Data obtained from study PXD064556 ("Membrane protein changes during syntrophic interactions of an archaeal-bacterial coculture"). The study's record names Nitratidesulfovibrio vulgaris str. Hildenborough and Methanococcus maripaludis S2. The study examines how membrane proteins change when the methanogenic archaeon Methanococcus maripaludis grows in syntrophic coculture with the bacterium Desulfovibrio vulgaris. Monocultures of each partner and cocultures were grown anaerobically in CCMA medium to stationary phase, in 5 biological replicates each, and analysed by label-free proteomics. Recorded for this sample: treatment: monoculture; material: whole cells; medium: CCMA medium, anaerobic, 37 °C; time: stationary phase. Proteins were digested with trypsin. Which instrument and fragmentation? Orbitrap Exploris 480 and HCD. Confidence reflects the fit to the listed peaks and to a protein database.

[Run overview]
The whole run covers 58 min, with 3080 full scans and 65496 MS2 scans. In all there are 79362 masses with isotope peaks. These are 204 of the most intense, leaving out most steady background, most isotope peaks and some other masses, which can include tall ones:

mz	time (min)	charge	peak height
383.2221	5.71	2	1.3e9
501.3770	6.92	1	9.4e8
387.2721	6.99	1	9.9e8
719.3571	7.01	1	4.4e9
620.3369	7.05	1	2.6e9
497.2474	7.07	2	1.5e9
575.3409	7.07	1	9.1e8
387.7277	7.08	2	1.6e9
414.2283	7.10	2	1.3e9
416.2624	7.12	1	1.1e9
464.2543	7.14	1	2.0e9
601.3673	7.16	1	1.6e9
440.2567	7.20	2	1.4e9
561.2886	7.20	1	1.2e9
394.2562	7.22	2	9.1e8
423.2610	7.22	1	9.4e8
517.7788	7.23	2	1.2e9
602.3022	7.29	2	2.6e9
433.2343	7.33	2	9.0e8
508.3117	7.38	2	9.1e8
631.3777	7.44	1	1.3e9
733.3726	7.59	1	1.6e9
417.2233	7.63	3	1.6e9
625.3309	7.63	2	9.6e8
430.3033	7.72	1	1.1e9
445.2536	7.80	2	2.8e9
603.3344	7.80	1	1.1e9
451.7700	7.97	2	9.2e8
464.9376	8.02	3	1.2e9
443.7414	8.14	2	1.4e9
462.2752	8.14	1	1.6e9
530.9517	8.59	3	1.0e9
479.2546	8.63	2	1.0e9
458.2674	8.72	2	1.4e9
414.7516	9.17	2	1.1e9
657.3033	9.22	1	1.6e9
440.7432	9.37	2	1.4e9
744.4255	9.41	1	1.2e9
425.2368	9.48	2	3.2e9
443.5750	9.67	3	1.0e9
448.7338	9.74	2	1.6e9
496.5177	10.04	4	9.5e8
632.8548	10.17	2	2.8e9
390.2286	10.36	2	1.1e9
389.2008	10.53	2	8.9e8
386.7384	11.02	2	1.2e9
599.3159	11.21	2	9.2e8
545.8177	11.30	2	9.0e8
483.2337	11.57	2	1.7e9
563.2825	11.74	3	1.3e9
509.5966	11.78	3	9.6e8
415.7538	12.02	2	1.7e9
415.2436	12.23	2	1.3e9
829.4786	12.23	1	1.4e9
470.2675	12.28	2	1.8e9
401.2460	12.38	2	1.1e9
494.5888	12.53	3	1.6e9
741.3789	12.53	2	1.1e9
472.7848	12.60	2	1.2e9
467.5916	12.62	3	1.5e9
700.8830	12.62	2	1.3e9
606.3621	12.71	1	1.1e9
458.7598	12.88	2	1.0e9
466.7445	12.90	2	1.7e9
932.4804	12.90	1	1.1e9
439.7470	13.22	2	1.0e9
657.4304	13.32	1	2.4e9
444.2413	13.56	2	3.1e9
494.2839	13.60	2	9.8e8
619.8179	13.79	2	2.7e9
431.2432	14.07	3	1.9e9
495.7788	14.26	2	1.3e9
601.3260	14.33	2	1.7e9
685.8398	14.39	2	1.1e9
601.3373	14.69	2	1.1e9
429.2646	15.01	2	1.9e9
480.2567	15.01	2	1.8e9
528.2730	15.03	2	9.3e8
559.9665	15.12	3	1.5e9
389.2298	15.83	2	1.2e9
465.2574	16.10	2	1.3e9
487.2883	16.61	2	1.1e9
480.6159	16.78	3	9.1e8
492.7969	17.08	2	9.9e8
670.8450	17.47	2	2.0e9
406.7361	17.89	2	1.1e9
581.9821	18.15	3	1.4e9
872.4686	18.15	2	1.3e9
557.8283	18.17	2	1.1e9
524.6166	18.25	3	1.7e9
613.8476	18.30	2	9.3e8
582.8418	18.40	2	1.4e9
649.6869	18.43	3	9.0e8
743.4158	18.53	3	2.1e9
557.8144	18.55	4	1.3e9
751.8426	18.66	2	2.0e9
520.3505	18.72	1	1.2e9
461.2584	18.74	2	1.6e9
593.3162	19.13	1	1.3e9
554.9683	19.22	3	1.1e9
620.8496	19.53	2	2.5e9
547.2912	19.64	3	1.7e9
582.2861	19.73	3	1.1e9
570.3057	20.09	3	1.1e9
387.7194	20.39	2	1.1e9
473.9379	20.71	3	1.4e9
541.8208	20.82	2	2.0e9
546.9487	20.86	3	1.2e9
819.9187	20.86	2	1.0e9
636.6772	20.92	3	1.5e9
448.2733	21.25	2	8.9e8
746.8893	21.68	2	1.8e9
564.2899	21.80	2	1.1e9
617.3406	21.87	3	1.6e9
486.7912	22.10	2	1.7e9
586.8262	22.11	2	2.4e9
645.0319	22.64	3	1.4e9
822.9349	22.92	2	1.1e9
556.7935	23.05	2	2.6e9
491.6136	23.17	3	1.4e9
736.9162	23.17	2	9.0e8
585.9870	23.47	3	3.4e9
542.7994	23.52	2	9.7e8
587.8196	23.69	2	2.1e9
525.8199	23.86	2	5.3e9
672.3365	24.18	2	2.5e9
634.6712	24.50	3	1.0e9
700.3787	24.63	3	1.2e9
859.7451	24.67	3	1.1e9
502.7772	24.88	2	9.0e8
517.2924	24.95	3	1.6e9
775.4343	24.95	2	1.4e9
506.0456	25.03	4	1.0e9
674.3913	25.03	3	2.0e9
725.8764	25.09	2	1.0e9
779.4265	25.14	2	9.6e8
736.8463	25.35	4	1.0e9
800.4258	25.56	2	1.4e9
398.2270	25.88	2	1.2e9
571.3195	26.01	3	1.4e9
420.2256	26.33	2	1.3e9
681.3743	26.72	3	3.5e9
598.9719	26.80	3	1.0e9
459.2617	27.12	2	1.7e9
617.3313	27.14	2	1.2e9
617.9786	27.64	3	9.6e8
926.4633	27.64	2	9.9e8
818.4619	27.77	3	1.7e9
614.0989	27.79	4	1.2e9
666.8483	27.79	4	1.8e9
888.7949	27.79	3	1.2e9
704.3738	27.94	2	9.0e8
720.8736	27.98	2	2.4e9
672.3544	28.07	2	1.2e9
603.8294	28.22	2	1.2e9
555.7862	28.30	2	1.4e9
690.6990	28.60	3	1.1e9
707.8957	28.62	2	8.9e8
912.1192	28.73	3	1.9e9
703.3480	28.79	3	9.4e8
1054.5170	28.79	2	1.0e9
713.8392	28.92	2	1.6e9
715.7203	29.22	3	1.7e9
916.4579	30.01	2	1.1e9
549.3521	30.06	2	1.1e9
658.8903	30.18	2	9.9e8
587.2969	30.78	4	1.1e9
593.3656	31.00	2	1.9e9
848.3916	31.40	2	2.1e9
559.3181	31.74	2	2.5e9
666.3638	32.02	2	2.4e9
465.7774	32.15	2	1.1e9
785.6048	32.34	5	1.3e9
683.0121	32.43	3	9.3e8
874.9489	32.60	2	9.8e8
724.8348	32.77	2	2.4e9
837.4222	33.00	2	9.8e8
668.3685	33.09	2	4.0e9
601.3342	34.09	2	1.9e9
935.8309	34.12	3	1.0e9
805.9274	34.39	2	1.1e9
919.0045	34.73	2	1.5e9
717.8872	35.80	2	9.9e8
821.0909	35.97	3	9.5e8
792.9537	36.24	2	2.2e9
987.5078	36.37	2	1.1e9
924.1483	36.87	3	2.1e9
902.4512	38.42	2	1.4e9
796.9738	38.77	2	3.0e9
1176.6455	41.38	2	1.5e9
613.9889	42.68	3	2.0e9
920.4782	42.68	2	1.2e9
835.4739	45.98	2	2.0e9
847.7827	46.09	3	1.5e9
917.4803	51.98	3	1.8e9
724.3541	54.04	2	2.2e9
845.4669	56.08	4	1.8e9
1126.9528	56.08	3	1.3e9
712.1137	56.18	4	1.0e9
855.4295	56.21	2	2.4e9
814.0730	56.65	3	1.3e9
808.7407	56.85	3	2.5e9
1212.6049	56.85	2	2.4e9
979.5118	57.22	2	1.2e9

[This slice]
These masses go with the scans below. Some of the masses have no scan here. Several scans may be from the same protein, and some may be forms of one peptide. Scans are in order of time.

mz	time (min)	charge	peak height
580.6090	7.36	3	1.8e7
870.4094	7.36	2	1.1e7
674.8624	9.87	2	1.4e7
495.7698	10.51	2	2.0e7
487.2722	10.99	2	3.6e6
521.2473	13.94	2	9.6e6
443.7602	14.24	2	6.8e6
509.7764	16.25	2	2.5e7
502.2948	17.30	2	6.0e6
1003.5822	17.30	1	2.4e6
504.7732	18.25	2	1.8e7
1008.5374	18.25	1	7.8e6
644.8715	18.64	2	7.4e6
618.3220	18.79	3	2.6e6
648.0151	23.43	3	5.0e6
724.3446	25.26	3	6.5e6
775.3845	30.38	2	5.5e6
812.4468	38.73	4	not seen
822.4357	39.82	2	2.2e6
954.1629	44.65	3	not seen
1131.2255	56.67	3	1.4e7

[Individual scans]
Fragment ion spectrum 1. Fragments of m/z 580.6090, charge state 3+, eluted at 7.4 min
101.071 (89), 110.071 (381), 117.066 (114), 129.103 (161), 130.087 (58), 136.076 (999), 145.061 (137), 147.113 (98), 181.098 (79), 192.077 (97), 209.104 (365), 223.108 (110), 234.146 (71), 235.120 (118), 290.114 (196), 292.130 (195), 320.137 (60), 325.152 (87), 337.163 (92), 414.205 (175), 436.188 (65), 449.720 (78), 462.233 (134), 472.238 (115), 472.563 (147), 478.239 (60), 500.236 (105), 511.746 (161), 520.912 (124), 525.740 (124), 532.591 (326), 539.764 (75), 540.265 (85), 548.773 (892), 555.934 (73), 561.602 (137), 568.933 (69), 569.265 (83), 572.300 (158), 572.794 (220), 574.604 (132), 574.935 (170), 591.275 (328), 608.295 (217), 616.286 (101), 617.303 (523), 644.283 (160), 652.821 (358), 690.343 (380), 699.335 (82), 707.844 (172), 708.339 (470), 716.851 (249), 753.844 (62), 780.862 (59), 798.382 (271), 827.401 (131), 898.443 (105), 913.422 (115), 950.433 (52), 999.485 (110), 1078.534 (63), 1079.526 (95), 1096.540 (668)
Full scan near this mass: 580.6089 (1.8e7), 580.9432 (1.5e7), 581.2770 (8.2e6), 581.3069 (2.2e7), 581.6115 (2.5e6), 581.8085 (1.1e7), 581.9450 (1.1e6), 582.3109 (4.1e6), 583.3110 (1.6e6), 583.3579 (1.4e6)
Rank 1: GSYQAHPTAHVENNSK, firm
Source protein: Bacterial transferase hexapeptide repeat (MMP0350, Q6M0C1)
Peak annotations: 101.071 = imm Q; 110.071 = imm H; 117.066 = a2; 129.103 = y1-H2O; 130.087 = y1-NH3; 136.076 = imm Y; 145.061 = b2; 147.113 = y1; 209.104 = int AH; 223.108 = y4-NH3 2+; 234.146 = y2; 235.120 = int HP; 290.114 = b3-H2O; 292.130 = int YQ; 337.163 = y6-NH3 2+; 414.205 = y7 2+; 436.188 = b4; 449.720 = y8 2+; 462.233 = y4; 478.239 = y13 3+; 525.740 = b10 2+; 532.591 = y14 3+; 539.764 = y10-H2O 2+; 540.265 = y10-NH3 2+; 548.773 = y10 2+; 561.602 = y15 3+; 574.604 = precursor-H2O 3+; 574.935 = precursor-NH3 3+; 591.275 = y5; 608.295 = y11-H2O 2+; 616.286 = a6; 617.303 = y11 2+; 644.283 = b6; 652.821 = y12 2+; 690.343 = y6; 707.844 = y13-H2O 2+; 708.339 = y13-NH3 2+; 716.851 = y13 2+; 753.844 = b14 2+; 798.382 = y14 2+; 827.401 = y7; 898.443 = y8; 913.422 = b9; 999.485 = y9; 1078.534 = y10-H2O; 1079.526 = y10-NH3; 1096.540 = y10

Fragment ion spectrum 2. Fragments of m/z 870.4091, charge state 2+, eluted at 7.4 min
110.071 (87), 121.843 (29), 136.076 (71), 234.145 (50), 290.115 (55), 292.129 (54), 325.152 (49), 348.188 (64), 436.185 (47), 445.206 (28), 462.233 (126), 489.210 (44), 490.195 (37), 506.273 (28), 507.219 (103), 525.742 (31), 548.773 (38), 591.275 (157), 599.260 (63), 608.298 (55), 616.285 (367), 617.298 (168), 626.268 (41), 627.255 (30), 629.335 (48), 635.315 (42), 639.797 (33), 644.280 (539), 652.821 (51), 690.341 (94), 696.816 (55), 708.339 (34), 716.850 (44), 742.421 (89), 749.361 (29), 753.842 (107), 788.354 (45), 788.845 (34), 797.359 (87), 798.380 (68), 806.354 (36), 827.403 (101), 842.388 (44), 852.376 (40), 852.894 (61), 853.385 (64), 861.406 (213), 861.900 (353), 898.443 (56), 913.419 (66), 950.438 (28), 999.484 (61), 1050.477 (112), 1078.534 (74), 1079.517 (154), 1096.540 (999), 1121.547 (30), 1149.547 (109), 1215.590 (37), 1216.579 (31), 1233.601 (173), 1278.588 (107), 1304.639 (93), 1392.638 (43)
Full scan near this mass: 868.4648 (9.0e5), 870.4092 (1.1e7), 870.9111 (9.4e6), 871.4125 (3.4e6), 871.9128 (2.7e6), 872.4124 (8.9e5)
Same neutral mass as scan 1, at another charge and at about the same time. The peaks in common include scan 1's y8, y9, y10, y10 2+, y11 2+, y12 2+, y13 2+ and y14 2+.
Rank 1: GSYQAHPTAHVENNSK, firm
Source protein: Bacterial transferase hexapeptide repeat (MMP0350, Q6M0C1)
Peak annotations: 110.071 = imm H; 136.076 = imm Y; 234.145 = y2; 290.115 = b3-H2O; 292.129 = int YQ; 348.188 = y3; 436.185 = b4; 445.206 = y4-NH3; 462.233 = y4; 489.210 = b5-H2O; 490.195 = b5-NH3; 506.273 = int PTAHV; 507.219 = b5; 525.742 = b10 2+; 548.773 = y10 2+; 591.275 = y5; 608.298 = y11-H2O 2+; 616.285 = a6; 617.298 = y11 2+; 626.268 = b6-H2O; 627.255 = b6-NH3; 635.315 = int PTAHVE; 639.797 = b12 2+; 644.280 = b6; 652.821 = y12 2+; 690.341 = y6; 696.816 = b13 2+; 708.339 = y13-NH3 2+; 716.850 = y13 2+; 753.842 = b14 2+; 788.354 = b15-H2O 2+; 788.845 = b15-NH3 2+; 797.359 = b15 2+; 798.380 = y14 2+; 827.403 = y7; 842.388 = b8; 861.406 = precursor-H2O 2+; 861.900 = precursor-NH3 2+; 898.443 = y8; 913.419 = b9; 999.484 = y9; 1050.477 = b10; 1078.534 = y10-H2O; 1079.517 = y10-NH3; 1096.540 = y10; 1121.547 = a11; 1149.547 = b11; 1215.590 = y11-H2O; 1216.579 = y11-NH3; 1233.601 = y11; 1278.588 = b12; 1304.639 = y12; 1392.638 = b13

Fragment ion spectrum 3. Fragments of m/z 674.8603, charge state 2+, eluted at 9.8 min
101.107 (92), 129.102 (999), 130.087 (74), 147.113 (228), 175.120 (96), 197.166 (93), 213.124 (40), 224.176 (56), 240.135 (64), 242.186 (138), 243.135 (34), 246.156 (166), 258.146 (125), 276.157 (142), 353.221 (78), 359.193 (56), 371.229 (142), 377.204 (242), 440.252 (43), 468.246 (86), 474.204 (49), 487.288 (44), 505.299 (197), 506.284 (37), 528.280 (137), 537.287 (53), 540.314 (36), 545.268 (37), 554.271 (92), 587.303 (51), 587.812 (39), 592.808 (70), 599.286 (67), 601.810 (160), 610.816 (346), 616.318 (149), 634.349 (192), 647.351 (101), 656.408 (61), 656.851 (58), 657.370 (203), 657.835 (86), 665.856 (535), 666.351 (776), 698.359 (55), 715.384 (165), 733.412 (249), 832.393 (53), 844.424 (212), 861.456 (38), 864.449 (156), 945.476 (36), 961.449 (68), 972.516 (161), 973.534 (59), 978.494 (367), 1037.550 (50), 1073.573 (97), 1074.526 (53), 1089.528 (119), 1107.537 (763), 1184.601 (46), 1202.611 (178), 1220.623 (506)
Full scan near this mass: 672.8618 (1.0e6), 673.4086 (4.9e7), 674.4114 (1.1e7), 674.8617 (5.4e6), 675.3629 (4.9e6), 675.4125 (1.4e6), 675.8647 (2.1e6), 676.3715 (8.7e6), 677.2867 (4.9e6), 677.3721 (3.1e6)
Rank 1: KLENMVEKTEK, firm
Source protein: Bacterial transferase hexapeptide repeat (MMP0350, Q6M0C1)
Peak annotations: 101.107 = a1; 129.102 = y1-H2O; 130.087 = y1-NH3; 147.113 = y1; 224.176 = b2-H2O; 242.186 = b2; 243.135 = int LE; 258.146 = y2-H2O; 276.157 = y2; 353.221 = b3-H2O; 359.193 = y3-H2O; 371.229 = b3; 377.204 = y3; 468.246 = b4-NH3; 474.204 = int ENMV; 487.288 = y4-H2O; 505.299 = y4; 528.280 = b9-H2O 2+; 537.287 = b9 2+; 545.268 = y9-H2O 2+; 554.271 = y9 2+; 592.808 = b10-H2O 2+; 599.286 = b5-NH3; 601.810 = b10 2+; 610.816 = y10 2+; 616.318 = b5; 634.349 = y5; 665.856 = precursor-H2O 2+; 666.351 = precursor-NH3 2+; 698.359 = b6-NH3; 715.384 = b6; 733.412 = y6; 844.424 = b7; 864.449 = y7; 972.516 = b8; 978.494 = y8; 1073.573 = b9; 1089.528 = y9-H2O; 1107.537 = y9; 1184.601 = b10-H2O; 1202.611 = b10; 1220.623 = y10

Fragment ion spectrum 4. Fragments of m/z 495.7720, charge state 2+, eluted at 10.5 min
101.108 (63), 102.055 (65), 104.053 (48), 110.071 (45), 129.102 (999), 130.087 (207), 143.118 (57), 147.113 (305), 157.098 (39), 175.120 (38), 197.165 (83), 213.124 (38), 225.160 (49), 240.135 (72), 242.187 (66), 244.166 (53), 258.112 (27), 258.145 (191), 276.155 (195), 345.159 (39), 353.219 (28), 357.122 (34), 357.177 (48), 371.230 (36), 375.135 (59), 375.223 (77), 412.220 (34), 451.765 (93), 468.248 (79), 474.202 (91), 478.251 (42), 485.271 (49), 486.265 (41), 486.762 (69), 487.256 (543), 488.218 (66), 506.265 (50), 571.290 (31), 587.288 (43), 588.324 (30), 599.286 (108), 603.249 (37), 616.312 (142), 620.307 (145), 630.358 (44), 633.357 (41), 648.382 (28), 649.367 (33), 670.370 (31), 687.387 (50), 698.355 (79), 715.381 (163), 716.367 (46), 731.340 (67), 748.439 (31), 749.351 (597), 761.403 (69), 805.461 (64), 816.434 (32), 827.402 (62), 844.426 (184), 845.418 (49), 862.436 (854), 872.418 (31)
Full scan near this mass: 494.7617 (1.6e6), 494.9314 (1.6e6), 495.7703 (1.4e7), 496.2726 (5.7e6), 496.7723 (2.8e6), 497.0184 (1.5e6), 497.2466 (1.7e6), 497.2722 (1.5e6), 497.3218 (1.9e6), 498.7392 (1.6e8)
Compared with scan 3, the neutral mass is about 358.18 Da lighter. Shared peaks include scan 3's b2, b3, b5, b6, b7, y1 and y2. Shifted by that mass: scan 3's y7 to 506.265 (y4 here), y8 to 620.307 (y5 here), y9 to 749.351 (y6 here), y10 to 862.436 (y7 here).
Rank 1: KLENMVEK, firm
Source protein: Bacterial transferase hexapeptide repeat (MMP0350, Q6M0C1)
Peak annotations: 101.108 = a1; 102.055 = imm E; 104.053 = imm M; 129.102 = y1-H2O; 130.087 = y1-NH3; 147.113 = y1; 225.160 = b2-NH3; 242.187 = b2; 258.145 = y2-H2O; 276.155 = y2; 345.159 = int NMV; 353.219 = b3-H2O; 357.122 = int ENM-H2O; 357.177 = int LEN; 371.230 = b3; 375.135 = int ENM; 375.223 = y3; 468.248 = b4-NH3; 474.202 = int ENMV; 485.271 = b4; 486.762 = precursor-H2O 2+; 487.256 = precursor-NH3 2+; 488.218 = int LENM; 506.265 = y4; 599.286 = b5-NH3; 616.312 = b5; 620.307 = y5; 687.387 = a6; 698.355 = b6-NH3; 715.381 = b6; 731.340 = y6-H2O; 749.351 = y6; 816.434 = a7; 827.402 = b7-NH3; 844.426 = b7; 845.418 = y7-NH3; 862.436 = y7

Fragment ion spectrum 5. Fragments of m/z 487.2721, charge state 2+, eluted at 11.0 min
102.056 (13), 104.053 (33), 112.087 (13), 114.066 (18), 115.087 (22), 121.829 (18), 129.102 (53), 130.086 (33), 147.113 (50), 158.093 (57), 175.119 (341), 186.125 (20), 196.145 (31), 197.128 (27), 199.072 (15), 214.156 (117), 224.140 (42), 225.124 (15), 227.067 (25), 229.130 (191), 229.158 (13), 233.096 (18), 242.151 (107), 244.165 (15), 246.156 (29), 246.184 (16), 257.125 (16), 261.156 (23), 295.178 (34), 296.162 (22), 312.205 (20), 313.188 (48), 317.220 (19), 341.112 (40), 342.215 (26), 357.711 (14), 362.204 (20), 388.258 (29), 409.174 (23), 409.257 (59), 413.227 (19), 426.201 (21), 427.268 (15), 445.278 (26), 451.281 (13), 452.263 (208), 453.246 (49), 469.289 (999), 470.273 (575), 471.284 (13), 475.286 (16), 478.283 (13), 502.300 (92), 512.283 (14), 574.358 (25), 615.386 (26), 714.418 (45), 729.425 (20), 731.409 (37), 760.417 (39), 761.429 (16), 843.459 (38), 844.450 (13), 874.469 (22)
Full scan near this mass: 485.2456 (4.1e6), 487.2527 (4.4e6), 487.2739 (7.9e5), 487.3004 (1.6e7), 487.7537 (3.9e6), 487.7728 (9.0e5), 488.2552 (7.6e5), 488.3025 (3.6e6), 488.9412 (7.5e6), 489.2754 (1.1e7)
Rank 1: VNGEVIGASK, good
Source protein: Uncharacterized protein (MMP0375, Q6M096)
Peak annotations: 102.056 = imm E; 129.102 = y1-H2O; 130.086 = y1-NH3; 147.113 = y1; 186.125 = a2; 362.204 = y4; 475.286 = y5; 574.358 = y6; 760.417 = y8; 874.469 = y9
Probable second peptide in the scan: EDNINAAVK, 2+, precursor 487.25. Ions: 246.184 = y2; 317.220 = y3; 388.258 = y4; 502.300 = y5; 615.386 = y6; 729.425 = y7; 844.450 = y8

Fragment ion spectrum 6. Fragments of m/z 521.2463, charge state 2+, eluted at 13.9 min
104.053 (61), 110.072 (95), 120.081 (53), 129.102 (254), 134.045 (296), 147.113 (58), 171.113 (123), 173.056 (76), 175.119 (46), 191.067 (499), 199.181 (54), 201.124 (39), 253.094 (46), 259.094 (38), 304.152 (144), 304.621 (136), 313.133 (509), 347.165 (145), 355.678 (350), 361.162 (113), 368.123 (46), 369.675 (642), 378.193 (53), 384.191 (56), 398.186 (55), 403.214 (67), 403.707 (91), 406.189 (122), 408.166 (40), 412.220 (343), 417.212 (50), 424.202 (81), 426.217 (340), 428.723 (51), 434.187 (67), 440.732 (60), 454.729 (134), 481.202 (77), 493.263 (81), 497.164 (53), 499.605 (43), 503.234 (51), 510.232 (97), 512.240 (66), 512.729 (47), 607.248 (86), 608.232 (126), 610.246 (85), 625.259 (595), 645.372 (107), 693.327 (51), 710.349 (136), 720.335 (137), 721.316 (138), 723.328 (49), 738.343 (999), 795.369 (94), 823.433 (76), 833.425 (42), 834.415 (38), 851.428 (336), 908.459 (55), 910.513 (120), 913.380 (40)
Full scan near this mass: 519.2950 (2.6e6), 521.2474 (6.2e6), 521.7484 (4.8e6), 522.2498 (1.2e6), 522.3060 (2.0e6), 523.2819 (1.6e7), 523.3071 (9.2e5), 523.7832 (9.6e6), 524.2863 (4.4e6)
Rank 1: KEDHDLLGD, firm
Source protein: Bacterial transferase hexapeptide repeat (MMP0350, Q6M0C1)
Peak annotations: 110.072 = imm H; 134.045 = y1; 171.113 = int LG; 173.056 = y2-H2O; 191.067 = y2; 253.094 = int DH; 304.152 = y3; 304.621 = b5-NH3 2+; 313.133 = b5 2+; 361.162 = b6-NH3 2+; 368.123 = int DHD; 369.675 = b6 2+; 417.212 = b7-H2O 2+; 426.217 = b7 2+; 454.729 = b8 2+; 481.202 = int DHDL; 497.164 = int EDHD; 510.232 = b4; 512.240 = precursor-H2O 2+; 512.729 = precursor-NH3 2+; 607.248 = b5-H2O; 608.232 = b5-NH3; 625.259 = b5; 710.349 = a6; 720.335 = b6-H2O; 721.316 = b6-NH3; 738.343 = b6; 823.433 = a7; 833.425 = b7-H2O; 851.428 = b7

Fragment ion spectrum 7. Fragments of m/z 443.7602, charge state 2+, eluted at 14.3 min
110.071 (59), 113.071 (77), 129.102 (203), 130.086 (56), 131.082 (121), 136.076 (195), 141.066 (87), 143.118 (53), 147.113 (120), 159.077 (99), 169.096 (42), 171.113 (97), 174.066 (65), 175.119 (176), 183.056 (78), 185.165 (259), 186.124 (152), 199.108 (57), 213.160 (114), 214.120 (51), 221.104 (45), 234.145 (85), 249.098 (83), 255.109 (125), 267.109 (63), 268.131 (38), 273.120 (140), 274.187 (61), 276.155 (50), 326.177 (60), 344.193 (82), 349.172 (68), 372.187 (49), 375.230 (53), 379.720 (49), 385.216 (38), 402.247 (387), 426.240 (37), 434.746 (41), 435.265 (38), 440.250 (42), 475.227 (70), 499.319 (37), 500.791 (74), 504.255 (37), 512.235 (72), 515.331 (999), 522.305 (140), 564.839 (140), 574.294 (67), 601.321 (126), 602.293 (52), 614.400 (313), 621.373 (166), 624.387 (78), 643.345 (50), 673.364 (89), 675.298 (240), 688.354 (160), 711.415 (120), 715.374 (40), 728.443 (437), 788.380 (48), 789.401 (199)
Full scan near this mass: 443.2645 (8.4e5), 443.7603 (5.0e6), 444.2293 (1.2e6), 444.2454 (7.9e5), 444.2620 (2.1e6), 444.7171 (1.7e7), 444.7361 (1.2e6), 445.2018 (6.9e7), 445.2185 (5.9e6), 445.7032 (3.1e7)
Rank 1: GTNVIQVR, firm
Source protein: Uncharacterized protein (MMP0375, Q6M096)
Peak annotations: 131.082 = a2; 141.066 = b2-H2O; 159.077 = b2; 175.119 = y1; 185.165 = int VI-CO; 186.124 = int NV-CO; 213.160 = int VI; 214.120 = int NV; 255.109 = b3-H2O; 273.120 = b3; 274.187 = y2; 344.193 = a4; 372.187 = b4; 385.216 = y3-NH3; 402.247 = y3; 515.331 = y4; 614.400 = y5; 711.415 = y6-NH3; 728.443 = y6

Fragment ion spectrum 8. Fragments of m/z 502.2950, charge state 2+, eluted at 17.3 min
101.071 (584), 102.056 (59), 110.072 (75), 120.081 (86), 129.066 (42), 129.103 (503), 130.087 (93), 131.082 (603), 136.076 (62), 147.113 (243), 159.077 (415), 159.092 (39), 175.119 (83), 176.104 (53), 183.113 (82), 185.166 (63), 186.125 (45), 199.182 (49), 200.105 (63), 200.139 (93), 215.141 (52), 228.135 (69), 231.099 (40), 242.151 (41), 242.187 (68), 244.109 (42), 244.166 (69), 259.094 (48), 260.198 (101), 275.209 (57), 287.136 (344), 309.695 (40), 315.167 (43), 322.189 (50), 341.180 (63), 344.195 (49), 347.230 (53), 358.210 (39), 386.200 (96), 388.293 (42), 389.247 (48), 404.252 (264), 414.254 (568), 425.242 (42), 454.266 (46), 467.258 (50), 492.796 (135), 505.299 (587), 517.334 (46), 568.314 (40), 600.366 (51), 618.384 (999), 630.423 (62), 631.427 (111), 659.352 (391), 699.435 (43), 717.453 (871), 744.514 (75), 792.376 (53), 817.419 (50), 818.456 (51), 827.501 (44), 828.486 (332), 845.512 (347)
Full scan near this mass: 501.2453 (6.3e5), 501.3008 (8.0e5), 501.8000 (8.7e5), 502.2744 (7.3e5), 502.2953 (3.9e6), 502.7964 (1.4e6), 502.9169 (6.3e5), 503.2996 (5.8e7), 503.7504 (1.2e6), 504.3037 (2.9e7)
Rank 1: SAQVLTGSLK, firm
Source protein: Uncharacterized protein (MMP0375, Q6M096)
Peak annotations: 101.071 = imm Q; 129.103 = y1-H2O; 130.087 = y1-NH3; 131.082 = a2; 147.113 = y1; 159.077 = b2; 200.105 = int AQ; 200.139 = int QV-CO; 215.141 = int LT; 228.135 = int QV; 242.187 = y2-H2O; 260.198 = y2; 287.136 = b3; 309.695 = y6 2+; 347.230 = y3; 404.252 = y4; 414.254 = y8-H2O 2+; 505.299 = y5; 618.384 = y6; 699.435 = y7-H2O; 717.453 = y7; 827.501 = y8-H2O; 828.486 = y8-NH3; 845.512 = y8

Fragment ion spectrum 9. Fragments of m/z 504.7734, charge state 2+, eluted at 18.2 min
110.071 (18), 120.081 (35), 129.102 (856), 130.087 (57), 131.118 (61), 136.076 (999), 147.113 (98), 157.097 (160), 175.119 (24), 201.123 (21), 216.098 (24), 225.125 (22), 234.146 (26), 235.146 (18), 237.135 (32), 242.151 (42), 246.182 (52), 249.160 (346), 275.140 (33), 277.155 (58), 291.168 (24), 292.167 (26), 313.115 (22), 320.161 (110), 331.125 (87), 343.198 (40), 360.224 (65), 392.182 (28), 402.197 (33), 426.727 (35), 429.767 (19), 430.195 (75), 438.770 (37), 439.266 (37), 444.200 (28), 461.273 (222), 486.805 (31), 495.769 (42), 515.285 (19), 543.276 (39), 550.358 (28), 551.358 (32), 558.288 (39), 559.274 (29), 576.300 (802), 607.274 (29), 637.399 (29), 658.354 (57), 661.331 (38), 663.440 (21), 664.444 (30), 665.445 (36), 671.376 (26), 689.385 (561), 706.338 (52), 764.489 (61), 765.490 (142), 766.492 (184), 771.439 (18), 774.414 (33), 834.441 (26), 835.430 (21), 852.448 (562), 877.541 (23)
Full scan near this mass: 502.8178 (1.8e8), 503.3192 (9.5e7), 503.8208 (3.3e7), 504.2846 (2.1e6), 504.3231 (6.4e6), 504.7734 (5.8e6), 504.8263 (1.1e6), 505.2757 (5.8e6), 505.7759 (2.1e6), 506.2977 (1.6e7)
Rank 1: GVYIDTNVK, firm
Source protein: Bacterial transferase hexapeptide repeat (MMP0350, Q6M0C1)
Peak annotations: 129.102 = a2; 130.087 = y1-NH3; 136.076 = imm Y; 147.113 = y1; 157.097 = b2; 216.098 = int TN; 246.182 = y2; 249.160 = int YI-CO; 277.155 = int YI; 292.167 = a3; 313.115 = int DTN-H2O; 320.161 = b3; 331.125 = int DTN; 343.198 = y3-NH3; 360.224 = y3; 392.182 = int YID; 426.727 = y7 2+; 430.195 = int DTNV; 461.273 = y4; 495.769 = precursor-H2O 2+; 558.288 = y5-H2O; 559.274 = y5-NH3; 576.300 = y5; 671.376 = y6-H2O; 689.385 = y6; 834.441 = y7-H2O; 852.448 = y7

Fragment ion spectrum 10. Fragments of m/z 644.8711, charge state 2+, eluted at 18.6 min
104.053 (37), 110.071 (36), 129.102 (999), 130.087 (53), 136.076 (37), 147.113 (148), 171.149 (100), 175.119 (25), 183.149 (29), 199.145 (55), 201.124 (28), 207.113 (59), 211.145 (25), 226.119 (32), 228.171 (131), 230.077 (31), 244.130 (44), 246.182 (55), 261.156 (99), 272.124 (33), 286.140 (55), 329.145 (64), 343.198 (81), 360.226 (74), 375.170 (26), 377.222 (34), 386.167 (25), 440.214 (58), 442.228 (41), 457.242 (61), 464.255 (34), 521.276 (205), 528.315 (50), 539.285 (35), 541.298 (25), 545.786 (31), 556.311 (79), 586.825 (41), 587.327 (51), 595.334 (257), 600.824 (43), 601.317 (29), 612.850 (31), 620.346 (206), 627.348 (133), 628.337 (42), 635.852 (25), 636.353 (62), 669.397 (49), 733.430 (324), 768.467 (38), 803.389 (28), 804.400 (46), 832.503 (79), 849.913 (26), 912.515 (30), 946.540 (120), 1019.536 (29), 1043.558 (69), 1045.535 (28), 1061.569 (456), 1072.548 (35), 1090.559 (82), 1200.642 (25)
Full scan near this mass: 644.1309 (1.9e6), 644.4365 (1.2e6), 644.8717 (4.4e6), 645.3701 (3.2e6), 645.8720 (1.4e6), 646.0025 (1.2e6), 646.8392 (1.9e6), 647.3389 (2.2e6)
Rank 1: VKDNVIVGSMVK, firm
Source protein: Uncharacterized protein (MMP0375, Q6M096)
Peak annotations: 104.053 = imm M; 129.102 = y1-H2O; 130.087 = y1-NH3; 147.113 = y1; 211.145 = b2-NH3; 228.171 = b2; 230.077 = int DN; 244.130 = int KD; 246.182 = y2; 329.145 = int DNV; 343.198 = b3; 375.170 = int VGSM; 377.222 = y3; 440.214 = b4-NH3; 442.228 = int DNVI; 457.242 = b4; 464.255 = y4; 521.276 = y5; 528.315 = a5; 539.285 = b5-NH3; 556.311 = b5; 586.825 = y11-NH3 2+; 587.327 = y11-NH3 2+ 13C; 595.334 = y11 2+; 620.346 = y6; 636.353 = precursor-NH3 2+; 669.397 = b6; 733.430 = y7; 768.467 = b7; 832.503 = y8; 912.515 = b9; 946.540 = y9; 1043.558 = b10; 1061.569 = y10

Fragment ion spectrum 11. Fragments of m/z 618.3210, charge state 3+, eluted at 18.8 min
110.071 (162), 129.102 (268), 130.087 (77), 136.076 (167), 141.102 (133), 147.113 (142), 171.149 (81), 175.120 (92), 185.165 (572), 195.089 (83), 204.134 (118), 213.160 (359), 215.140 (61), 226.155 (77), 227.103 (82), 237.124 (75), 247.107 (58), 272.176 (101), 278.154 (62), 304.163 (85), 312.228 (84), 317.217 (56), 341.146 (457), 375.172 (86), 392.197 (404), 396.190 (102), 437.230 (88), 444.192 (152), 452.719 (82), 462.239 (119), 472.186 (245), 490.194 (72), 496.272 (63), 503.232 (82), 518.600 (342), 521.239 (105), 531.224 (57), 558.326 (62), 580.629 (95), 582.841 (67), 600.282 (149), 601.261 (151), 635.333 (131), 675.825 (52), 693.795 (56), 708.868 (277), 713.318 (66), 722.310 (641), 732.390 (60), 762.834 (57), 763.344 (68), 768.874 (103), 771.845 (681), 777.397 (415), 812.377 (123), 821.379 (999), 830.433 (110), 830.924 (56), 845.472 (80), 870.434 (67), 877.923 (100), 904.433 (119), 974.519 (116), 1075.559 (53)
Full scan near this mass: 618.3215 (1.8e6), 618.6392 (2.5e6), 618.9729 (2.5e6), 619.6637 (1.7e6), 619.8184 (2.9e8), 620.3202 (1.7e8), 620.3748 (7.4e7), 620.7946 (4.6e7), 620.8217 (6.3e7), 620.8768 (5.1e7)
Rank 1: IWHFSHIRENSEIGK, firm
Source protein: Bacterial transferase hexapeptide repeat (MMP0350, Q6M0C1)
Peak annotations: 110.071 = imm H; 129.102 = y1-H2O; 130.087 = y1-NH3; 147.113 = y1; 204.134 = y2; 272.176 = a2; 317.217 = y3; 437.230 = b3; 518.600 = y13 3+; 580.629 = y14 3+; 635.333 = y11 2+; 708.868 = y12 2+; 768.874 = b12 2+; 777.397 = y13 2+; 870.434 = y14 2+

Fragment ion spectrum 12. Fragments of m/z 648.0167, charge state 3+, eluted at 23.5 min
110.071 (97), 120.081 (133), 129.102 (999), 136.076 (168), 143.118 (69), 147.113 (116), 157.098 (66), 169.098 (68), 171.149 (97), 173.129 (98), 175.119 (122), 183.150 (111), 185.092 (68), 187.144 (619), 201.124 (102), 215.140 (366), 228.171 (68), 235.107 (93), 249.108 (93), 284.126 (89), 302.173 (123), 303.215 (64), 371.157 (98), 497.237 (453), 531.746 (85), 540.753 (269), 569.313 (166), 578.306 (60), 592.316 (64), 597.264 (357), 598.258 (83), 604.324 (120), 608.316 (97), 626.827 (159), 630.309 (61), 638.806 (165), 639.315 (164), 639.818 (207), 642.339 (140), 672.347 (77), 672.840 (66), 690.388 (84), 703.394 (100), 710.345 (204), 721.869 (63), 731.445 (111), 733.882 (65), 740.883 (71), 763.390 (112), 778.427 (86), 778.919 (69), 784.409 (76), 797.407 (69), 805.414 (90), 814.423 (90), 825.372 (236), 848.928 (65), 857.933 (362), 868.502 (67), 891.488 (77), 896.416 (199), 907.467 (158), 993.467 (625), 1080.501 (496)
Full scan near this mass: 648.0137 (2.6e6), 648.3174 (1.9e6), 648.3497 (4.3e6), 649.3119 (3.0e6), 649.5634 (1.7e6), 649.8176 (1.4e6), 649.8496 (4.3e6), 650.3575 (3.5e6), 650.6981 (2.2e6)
Rank 1: none found

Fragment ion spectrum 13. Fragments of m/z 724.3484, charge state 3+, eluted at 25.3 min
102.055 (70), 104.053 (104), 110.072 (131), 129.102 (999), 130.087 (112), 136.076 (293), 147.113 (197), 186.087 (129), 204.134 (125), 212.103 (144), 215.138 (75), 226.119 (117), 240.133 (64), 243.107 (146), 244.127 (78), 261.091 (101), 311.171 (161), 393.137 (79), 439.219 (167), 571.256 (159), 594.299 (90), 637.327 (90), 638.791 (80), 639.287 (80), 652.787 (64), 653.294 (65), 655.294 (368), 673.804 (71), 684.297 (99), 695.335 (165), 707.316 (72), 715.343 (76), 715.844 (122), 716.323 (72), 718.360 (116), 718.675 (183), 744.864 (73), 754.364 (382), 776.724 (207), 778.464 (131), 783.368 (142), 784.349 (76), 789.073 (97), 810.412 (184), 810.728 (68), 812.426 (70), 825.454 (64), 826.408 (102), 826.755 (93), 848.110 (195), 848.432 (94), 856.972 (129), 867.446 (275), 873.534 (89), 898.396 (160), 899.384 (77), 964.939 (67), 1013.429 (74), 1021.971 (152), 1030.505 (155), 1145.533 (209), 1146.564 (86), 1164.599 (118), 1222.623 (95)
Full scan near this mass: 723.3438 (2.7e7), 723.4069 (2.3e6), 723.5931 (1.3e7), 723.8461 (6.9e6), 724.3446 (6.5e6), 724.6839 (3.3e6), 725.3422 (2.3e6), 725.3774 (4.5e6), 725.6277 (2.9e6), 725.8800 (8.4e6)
Rank 1: KNDYYVDKDYLVSEYEK, firm
Source protein: Uncharacterized protein (MMP0375, Q6M096)
Peak annotations: 102.055 = imm E; 129.102 = y1-H2O; 130.087 = y1-NH3; 136.076 = imm Y; 147.113 = y1; 226.119 = b2-NH3; 439.219 = y3; 571.256 = b9 2+; 637.327 = y10 2+; 652.787 = b10 2+; 653.294 = b10 2+ 13C; 655.294 = y5; 684.297 = b5; 718.675 = precursor-NH3 3+; 754.364 = y6; 783.368 = b6; 867.446 = y7; 898.396 = b7; 964.939 = y15 2+; 1021.971 = y16 2+; 1030.505 = y8; 1145.533 = y9

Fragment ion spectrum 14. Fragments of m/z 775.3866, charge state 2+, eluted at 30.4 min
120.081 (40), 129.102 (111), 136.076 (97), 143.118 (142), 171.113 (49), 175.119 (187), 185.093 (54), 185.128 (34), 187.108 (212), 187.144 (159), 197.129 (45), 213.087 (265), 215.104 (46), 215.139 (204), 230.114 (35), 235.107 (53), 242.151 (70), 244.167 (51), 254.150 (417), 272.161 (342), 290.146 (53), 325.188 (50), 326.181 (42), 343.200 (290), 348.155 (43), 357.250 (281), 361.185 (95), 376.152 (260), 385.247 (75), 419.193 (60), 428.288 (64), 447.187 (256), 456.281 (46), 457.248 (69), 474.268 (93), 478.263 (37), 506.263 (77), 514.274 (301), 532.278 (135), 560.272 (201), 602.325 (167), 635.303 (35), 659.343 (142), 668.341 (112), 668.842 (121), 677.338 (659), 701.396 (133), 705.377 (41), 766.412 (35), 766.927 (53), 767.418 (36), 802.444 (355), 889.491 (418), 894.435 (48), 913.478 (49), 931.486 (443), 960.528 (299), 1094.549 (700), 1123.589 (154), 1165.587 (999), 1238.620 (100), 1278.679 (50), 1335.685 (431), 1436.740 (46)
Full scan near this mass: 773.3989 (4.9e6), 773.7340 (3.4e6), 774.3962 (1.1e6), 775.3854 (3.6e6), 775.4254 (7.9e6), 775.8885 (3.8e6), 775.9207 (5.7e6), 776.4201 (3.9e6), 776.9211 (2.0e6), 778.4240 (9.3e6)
Rank 1: DVPDYALVYGNPAR, firm
Source protein: Bacterial transferase hexapeptide repeat (MMP0350, Q6M0C1)
Peak annotations: 136.076 = imm Y; 175.119 = y1; 187.108 = a2; 215.104 = b2; 326.181 = y3-NH3; 376.152 = int PDY; 447.187 = int PDYA; 514.274 = y5; 560.272 = int PDYAL; 659.343 = int PDYALV; 668.341 = y12 2+; 668.842 = y12 2+ 13C; 677.338 = y6; 889.491 = y8; 960.528 = y9; 1123.589 = y10; 1238.620 = y11
Probable second peptide in the scan: ITGIAYETVQLADR, 2+, precursor 775.42. Ions: 215.139 = b2; 272.161 = b3; 290.146 = y2; 361.185 = y3; 385.247 = b4; 456.281 = b5; 474.268 = y4; 602.325 = y5; 701.396 = y6; 802.444 = y7; 931.486 = y8; 1094.549 = y9; 1165.587 = y10; 1278.679 = y11; 1335.685 = y12; 1436.740 = y13

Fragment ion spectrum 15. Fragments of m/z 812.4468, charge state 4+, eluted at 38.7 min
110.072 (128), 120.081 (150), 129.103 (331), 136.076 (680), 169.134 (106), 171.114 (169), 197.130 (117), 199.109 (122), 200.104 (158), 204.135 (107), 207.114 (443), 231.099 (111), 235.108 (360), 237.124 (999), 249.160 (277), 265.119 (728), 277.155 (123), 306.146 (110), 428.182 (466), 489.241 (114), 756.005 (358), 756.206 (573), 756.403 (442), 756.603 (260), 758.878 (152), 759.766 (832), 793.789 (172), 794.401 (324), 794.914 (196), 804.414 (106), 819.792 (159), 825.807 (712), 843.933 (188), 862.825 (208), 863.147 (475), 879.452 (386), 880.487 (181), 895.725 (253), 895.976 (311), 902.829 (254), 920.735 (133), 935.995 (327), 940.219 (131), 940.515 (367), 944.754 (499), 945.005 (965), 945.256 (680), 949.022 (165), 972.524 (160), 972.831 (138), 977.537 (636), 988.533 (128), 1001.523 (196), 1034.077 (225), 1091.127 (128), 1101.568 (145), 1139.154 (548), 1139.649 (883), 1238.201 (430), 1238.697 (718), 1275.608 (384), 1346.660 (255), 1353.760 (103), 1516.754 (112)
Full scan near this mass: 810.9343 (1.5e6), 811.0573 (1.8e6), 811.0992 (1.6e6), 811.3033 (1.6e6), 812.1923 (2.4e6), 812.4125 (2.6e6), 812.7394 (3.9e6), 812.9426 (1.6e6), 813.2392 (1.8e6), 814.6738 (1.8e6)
Rank 1: TYYITEPTPLIGHTAFGLIDRGTNVIQVR selected as M+1, good
Source protein: Uncharacterized protein (MMP0375, Q6M096)
Peak annotations: 110.072 = imm H; 120.081 = imm F; 136.076 = imm Y; 171.114 = int IG; 199.109 = int PT; 231.099 = int TE; 237.124 = a2; 249.160 = int YI-CO; 265.119 = b2; 277.155 = int YI; 428.182 = b3; 759.766 = y21 3+; 794.401 = b14 2+; 825.807 = y23 3+; 880.487 = y16 2+; 940.515 = y17-NH3 2+; 949.022 = y17 2+; 977.537 = y18 2+; 1034.077 = y19 2+; 1139.154 = y21 2+; 1139.649 = y10-H2O; 1238.201 = y23 2+; 1238.697 = y23 2+ 13C

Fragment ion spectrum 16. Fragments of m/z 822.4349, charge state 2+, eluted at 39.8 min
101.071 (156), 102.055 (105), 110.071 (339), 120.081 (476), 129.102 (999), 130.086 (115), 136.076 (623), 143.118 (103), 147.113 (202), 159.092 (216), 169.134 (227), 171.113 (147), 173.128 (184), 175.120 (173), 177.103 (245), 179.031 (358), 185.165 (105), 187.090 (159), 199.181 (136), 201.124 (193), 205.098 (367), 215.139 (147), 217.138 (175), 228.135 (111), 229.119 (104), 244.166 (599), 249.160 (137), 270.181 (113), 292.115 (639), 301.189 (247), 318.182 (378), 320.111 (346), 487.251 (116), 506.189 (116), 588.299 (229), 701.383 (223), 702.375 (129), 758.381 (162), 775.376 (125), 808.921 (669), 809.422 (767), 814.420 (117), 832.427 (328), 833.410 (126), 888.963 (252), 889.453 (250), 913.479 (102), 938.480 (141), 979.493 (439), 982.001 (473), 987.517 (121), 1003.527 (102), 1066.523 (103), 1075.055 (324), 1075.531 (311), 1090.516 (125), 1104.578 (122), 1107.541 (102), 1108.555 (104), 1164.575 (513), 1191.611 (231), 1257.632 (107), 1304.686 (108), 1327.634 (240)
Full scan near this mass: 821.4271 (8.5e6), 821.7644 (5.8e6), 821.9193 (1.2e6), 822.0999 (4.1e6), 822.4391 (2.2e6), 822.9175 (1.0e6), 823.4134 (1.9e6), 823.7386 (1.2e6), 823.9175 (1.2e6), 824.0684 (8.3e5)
Rank 1: no confident match

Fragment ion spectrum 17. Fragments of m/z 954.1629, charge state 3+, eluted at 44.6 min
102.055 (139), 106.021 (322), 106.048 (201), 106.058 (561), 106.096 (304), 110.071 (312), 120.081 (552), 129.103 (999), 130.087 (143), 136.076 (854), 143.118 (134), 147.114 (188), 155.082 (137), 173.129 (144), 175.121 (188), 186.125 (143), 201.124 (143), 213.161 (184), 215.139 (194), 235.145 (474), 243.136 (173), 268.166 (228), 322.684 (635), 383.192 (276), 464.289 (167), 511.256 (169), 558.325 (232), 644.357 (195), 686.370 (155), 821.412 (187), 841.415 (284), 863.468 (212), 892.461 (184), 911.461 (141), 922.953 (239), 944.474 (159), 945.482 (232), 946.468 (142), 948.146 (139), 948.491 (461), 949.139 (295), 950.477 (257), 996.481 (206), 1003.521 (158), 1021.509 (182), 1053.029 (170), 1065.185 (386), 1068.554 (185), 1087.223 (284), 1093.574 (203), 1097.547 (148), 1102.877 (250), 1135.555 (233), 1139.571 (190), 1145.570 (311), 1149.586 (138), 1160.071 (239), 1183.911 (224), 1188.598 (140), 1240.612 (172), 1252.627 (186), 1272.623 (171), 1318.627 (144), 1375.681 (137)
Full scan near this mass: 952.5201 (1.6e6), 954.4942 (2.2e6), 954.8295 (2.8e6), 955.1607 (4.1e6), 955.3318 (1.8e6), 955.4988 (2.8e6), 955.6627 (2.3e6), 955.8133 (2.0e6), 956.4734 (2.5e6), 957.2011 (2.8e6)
Rank 1: no confident match

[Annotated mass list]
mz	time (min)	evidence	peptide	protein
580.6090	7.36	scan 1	GSYQAHPTAHVENNSK	Bacterial transferase hexapeptide repeat (Q6M0C1)
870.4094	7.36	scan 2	GSYQAHPTAHVENNSK	Bacterial transferase hexapeptide repeat (Q6M0C1)
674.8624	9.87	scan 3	KLENMVEKTEK	Bacterial transferase hexapeptide repeat (Q6M0C1)
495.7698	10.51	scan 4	KLENMVEK	Bacterial transferase hexapeptide repeat (Q6M0C1)
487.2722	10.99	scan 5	VNGEVIGASK	Uncharacterized protein (Q6M096)
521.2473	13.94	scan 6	KEDHDLLGD	Bacterial transferase hexapeptide repeat (Q6M0C1)
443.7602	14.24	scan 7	GTNVIQVR	Uncharacterized protein (Q6M096)
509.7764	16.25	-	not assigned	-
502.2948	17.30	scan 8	SAQVLTGSLK	Uncharacterized protein (Q6M096)
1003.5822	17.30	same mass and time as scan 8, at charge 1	SAQVLTGSLK	Uncharacterized protein (Q6M096)
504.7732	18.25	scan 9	GVYIDTNVK	Bacterial transferase hexapeptide repeat (Q6M0C1)
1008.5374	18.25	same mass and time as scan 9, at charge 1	GVYIDTNVK	Bacterial transferase hexapeptide repeat (Q6M0C1)
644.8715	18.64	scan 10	VKDNVIVGSMVK	Uncharacterized protein (Q6M096)
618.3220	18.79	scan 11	IWHFSHIRENSEIGK	Bacterial transferase hexapeptide repeat (Q6M0C1)
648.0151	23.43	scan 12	not assigned	-
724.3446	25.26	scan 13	KNDYYVDKDYLVSEYEK	Uncharacterized protein (Q6M096)
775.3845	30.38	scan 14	DVPDYALVYGNPAR	Bacterial transferase hexapeptide repeat (Q6M0C1)
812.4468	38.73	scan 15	TYYITEPTPLIGHTAFGLIDRGTNVIQVR selected as M+1	Uncharacterized protein (Q6M096)
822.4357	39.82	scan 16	not assigned	-
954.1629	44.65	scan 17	not assigned	-
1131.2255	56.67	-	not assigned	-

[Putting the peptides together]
- Scans 1, 2, 3, 4, 6, 9, 11 and 14: 7 peptides of Bacterial transferase hexapeptide repeat (MMP0350, Q6M0C1). These scans cover residues 2-17, 24-38, 45-53, 137-150, 161-171 and 188-196 of its 196 residues.
- Scans 5, 7, 8, 10, 13 and 15: 6 peptides of Uncharacterized protein (MMP0375, Q6M096). These scans cover residues 73-82, 106-134, 158-174, 409-418 and 446-457 of its 457 residues.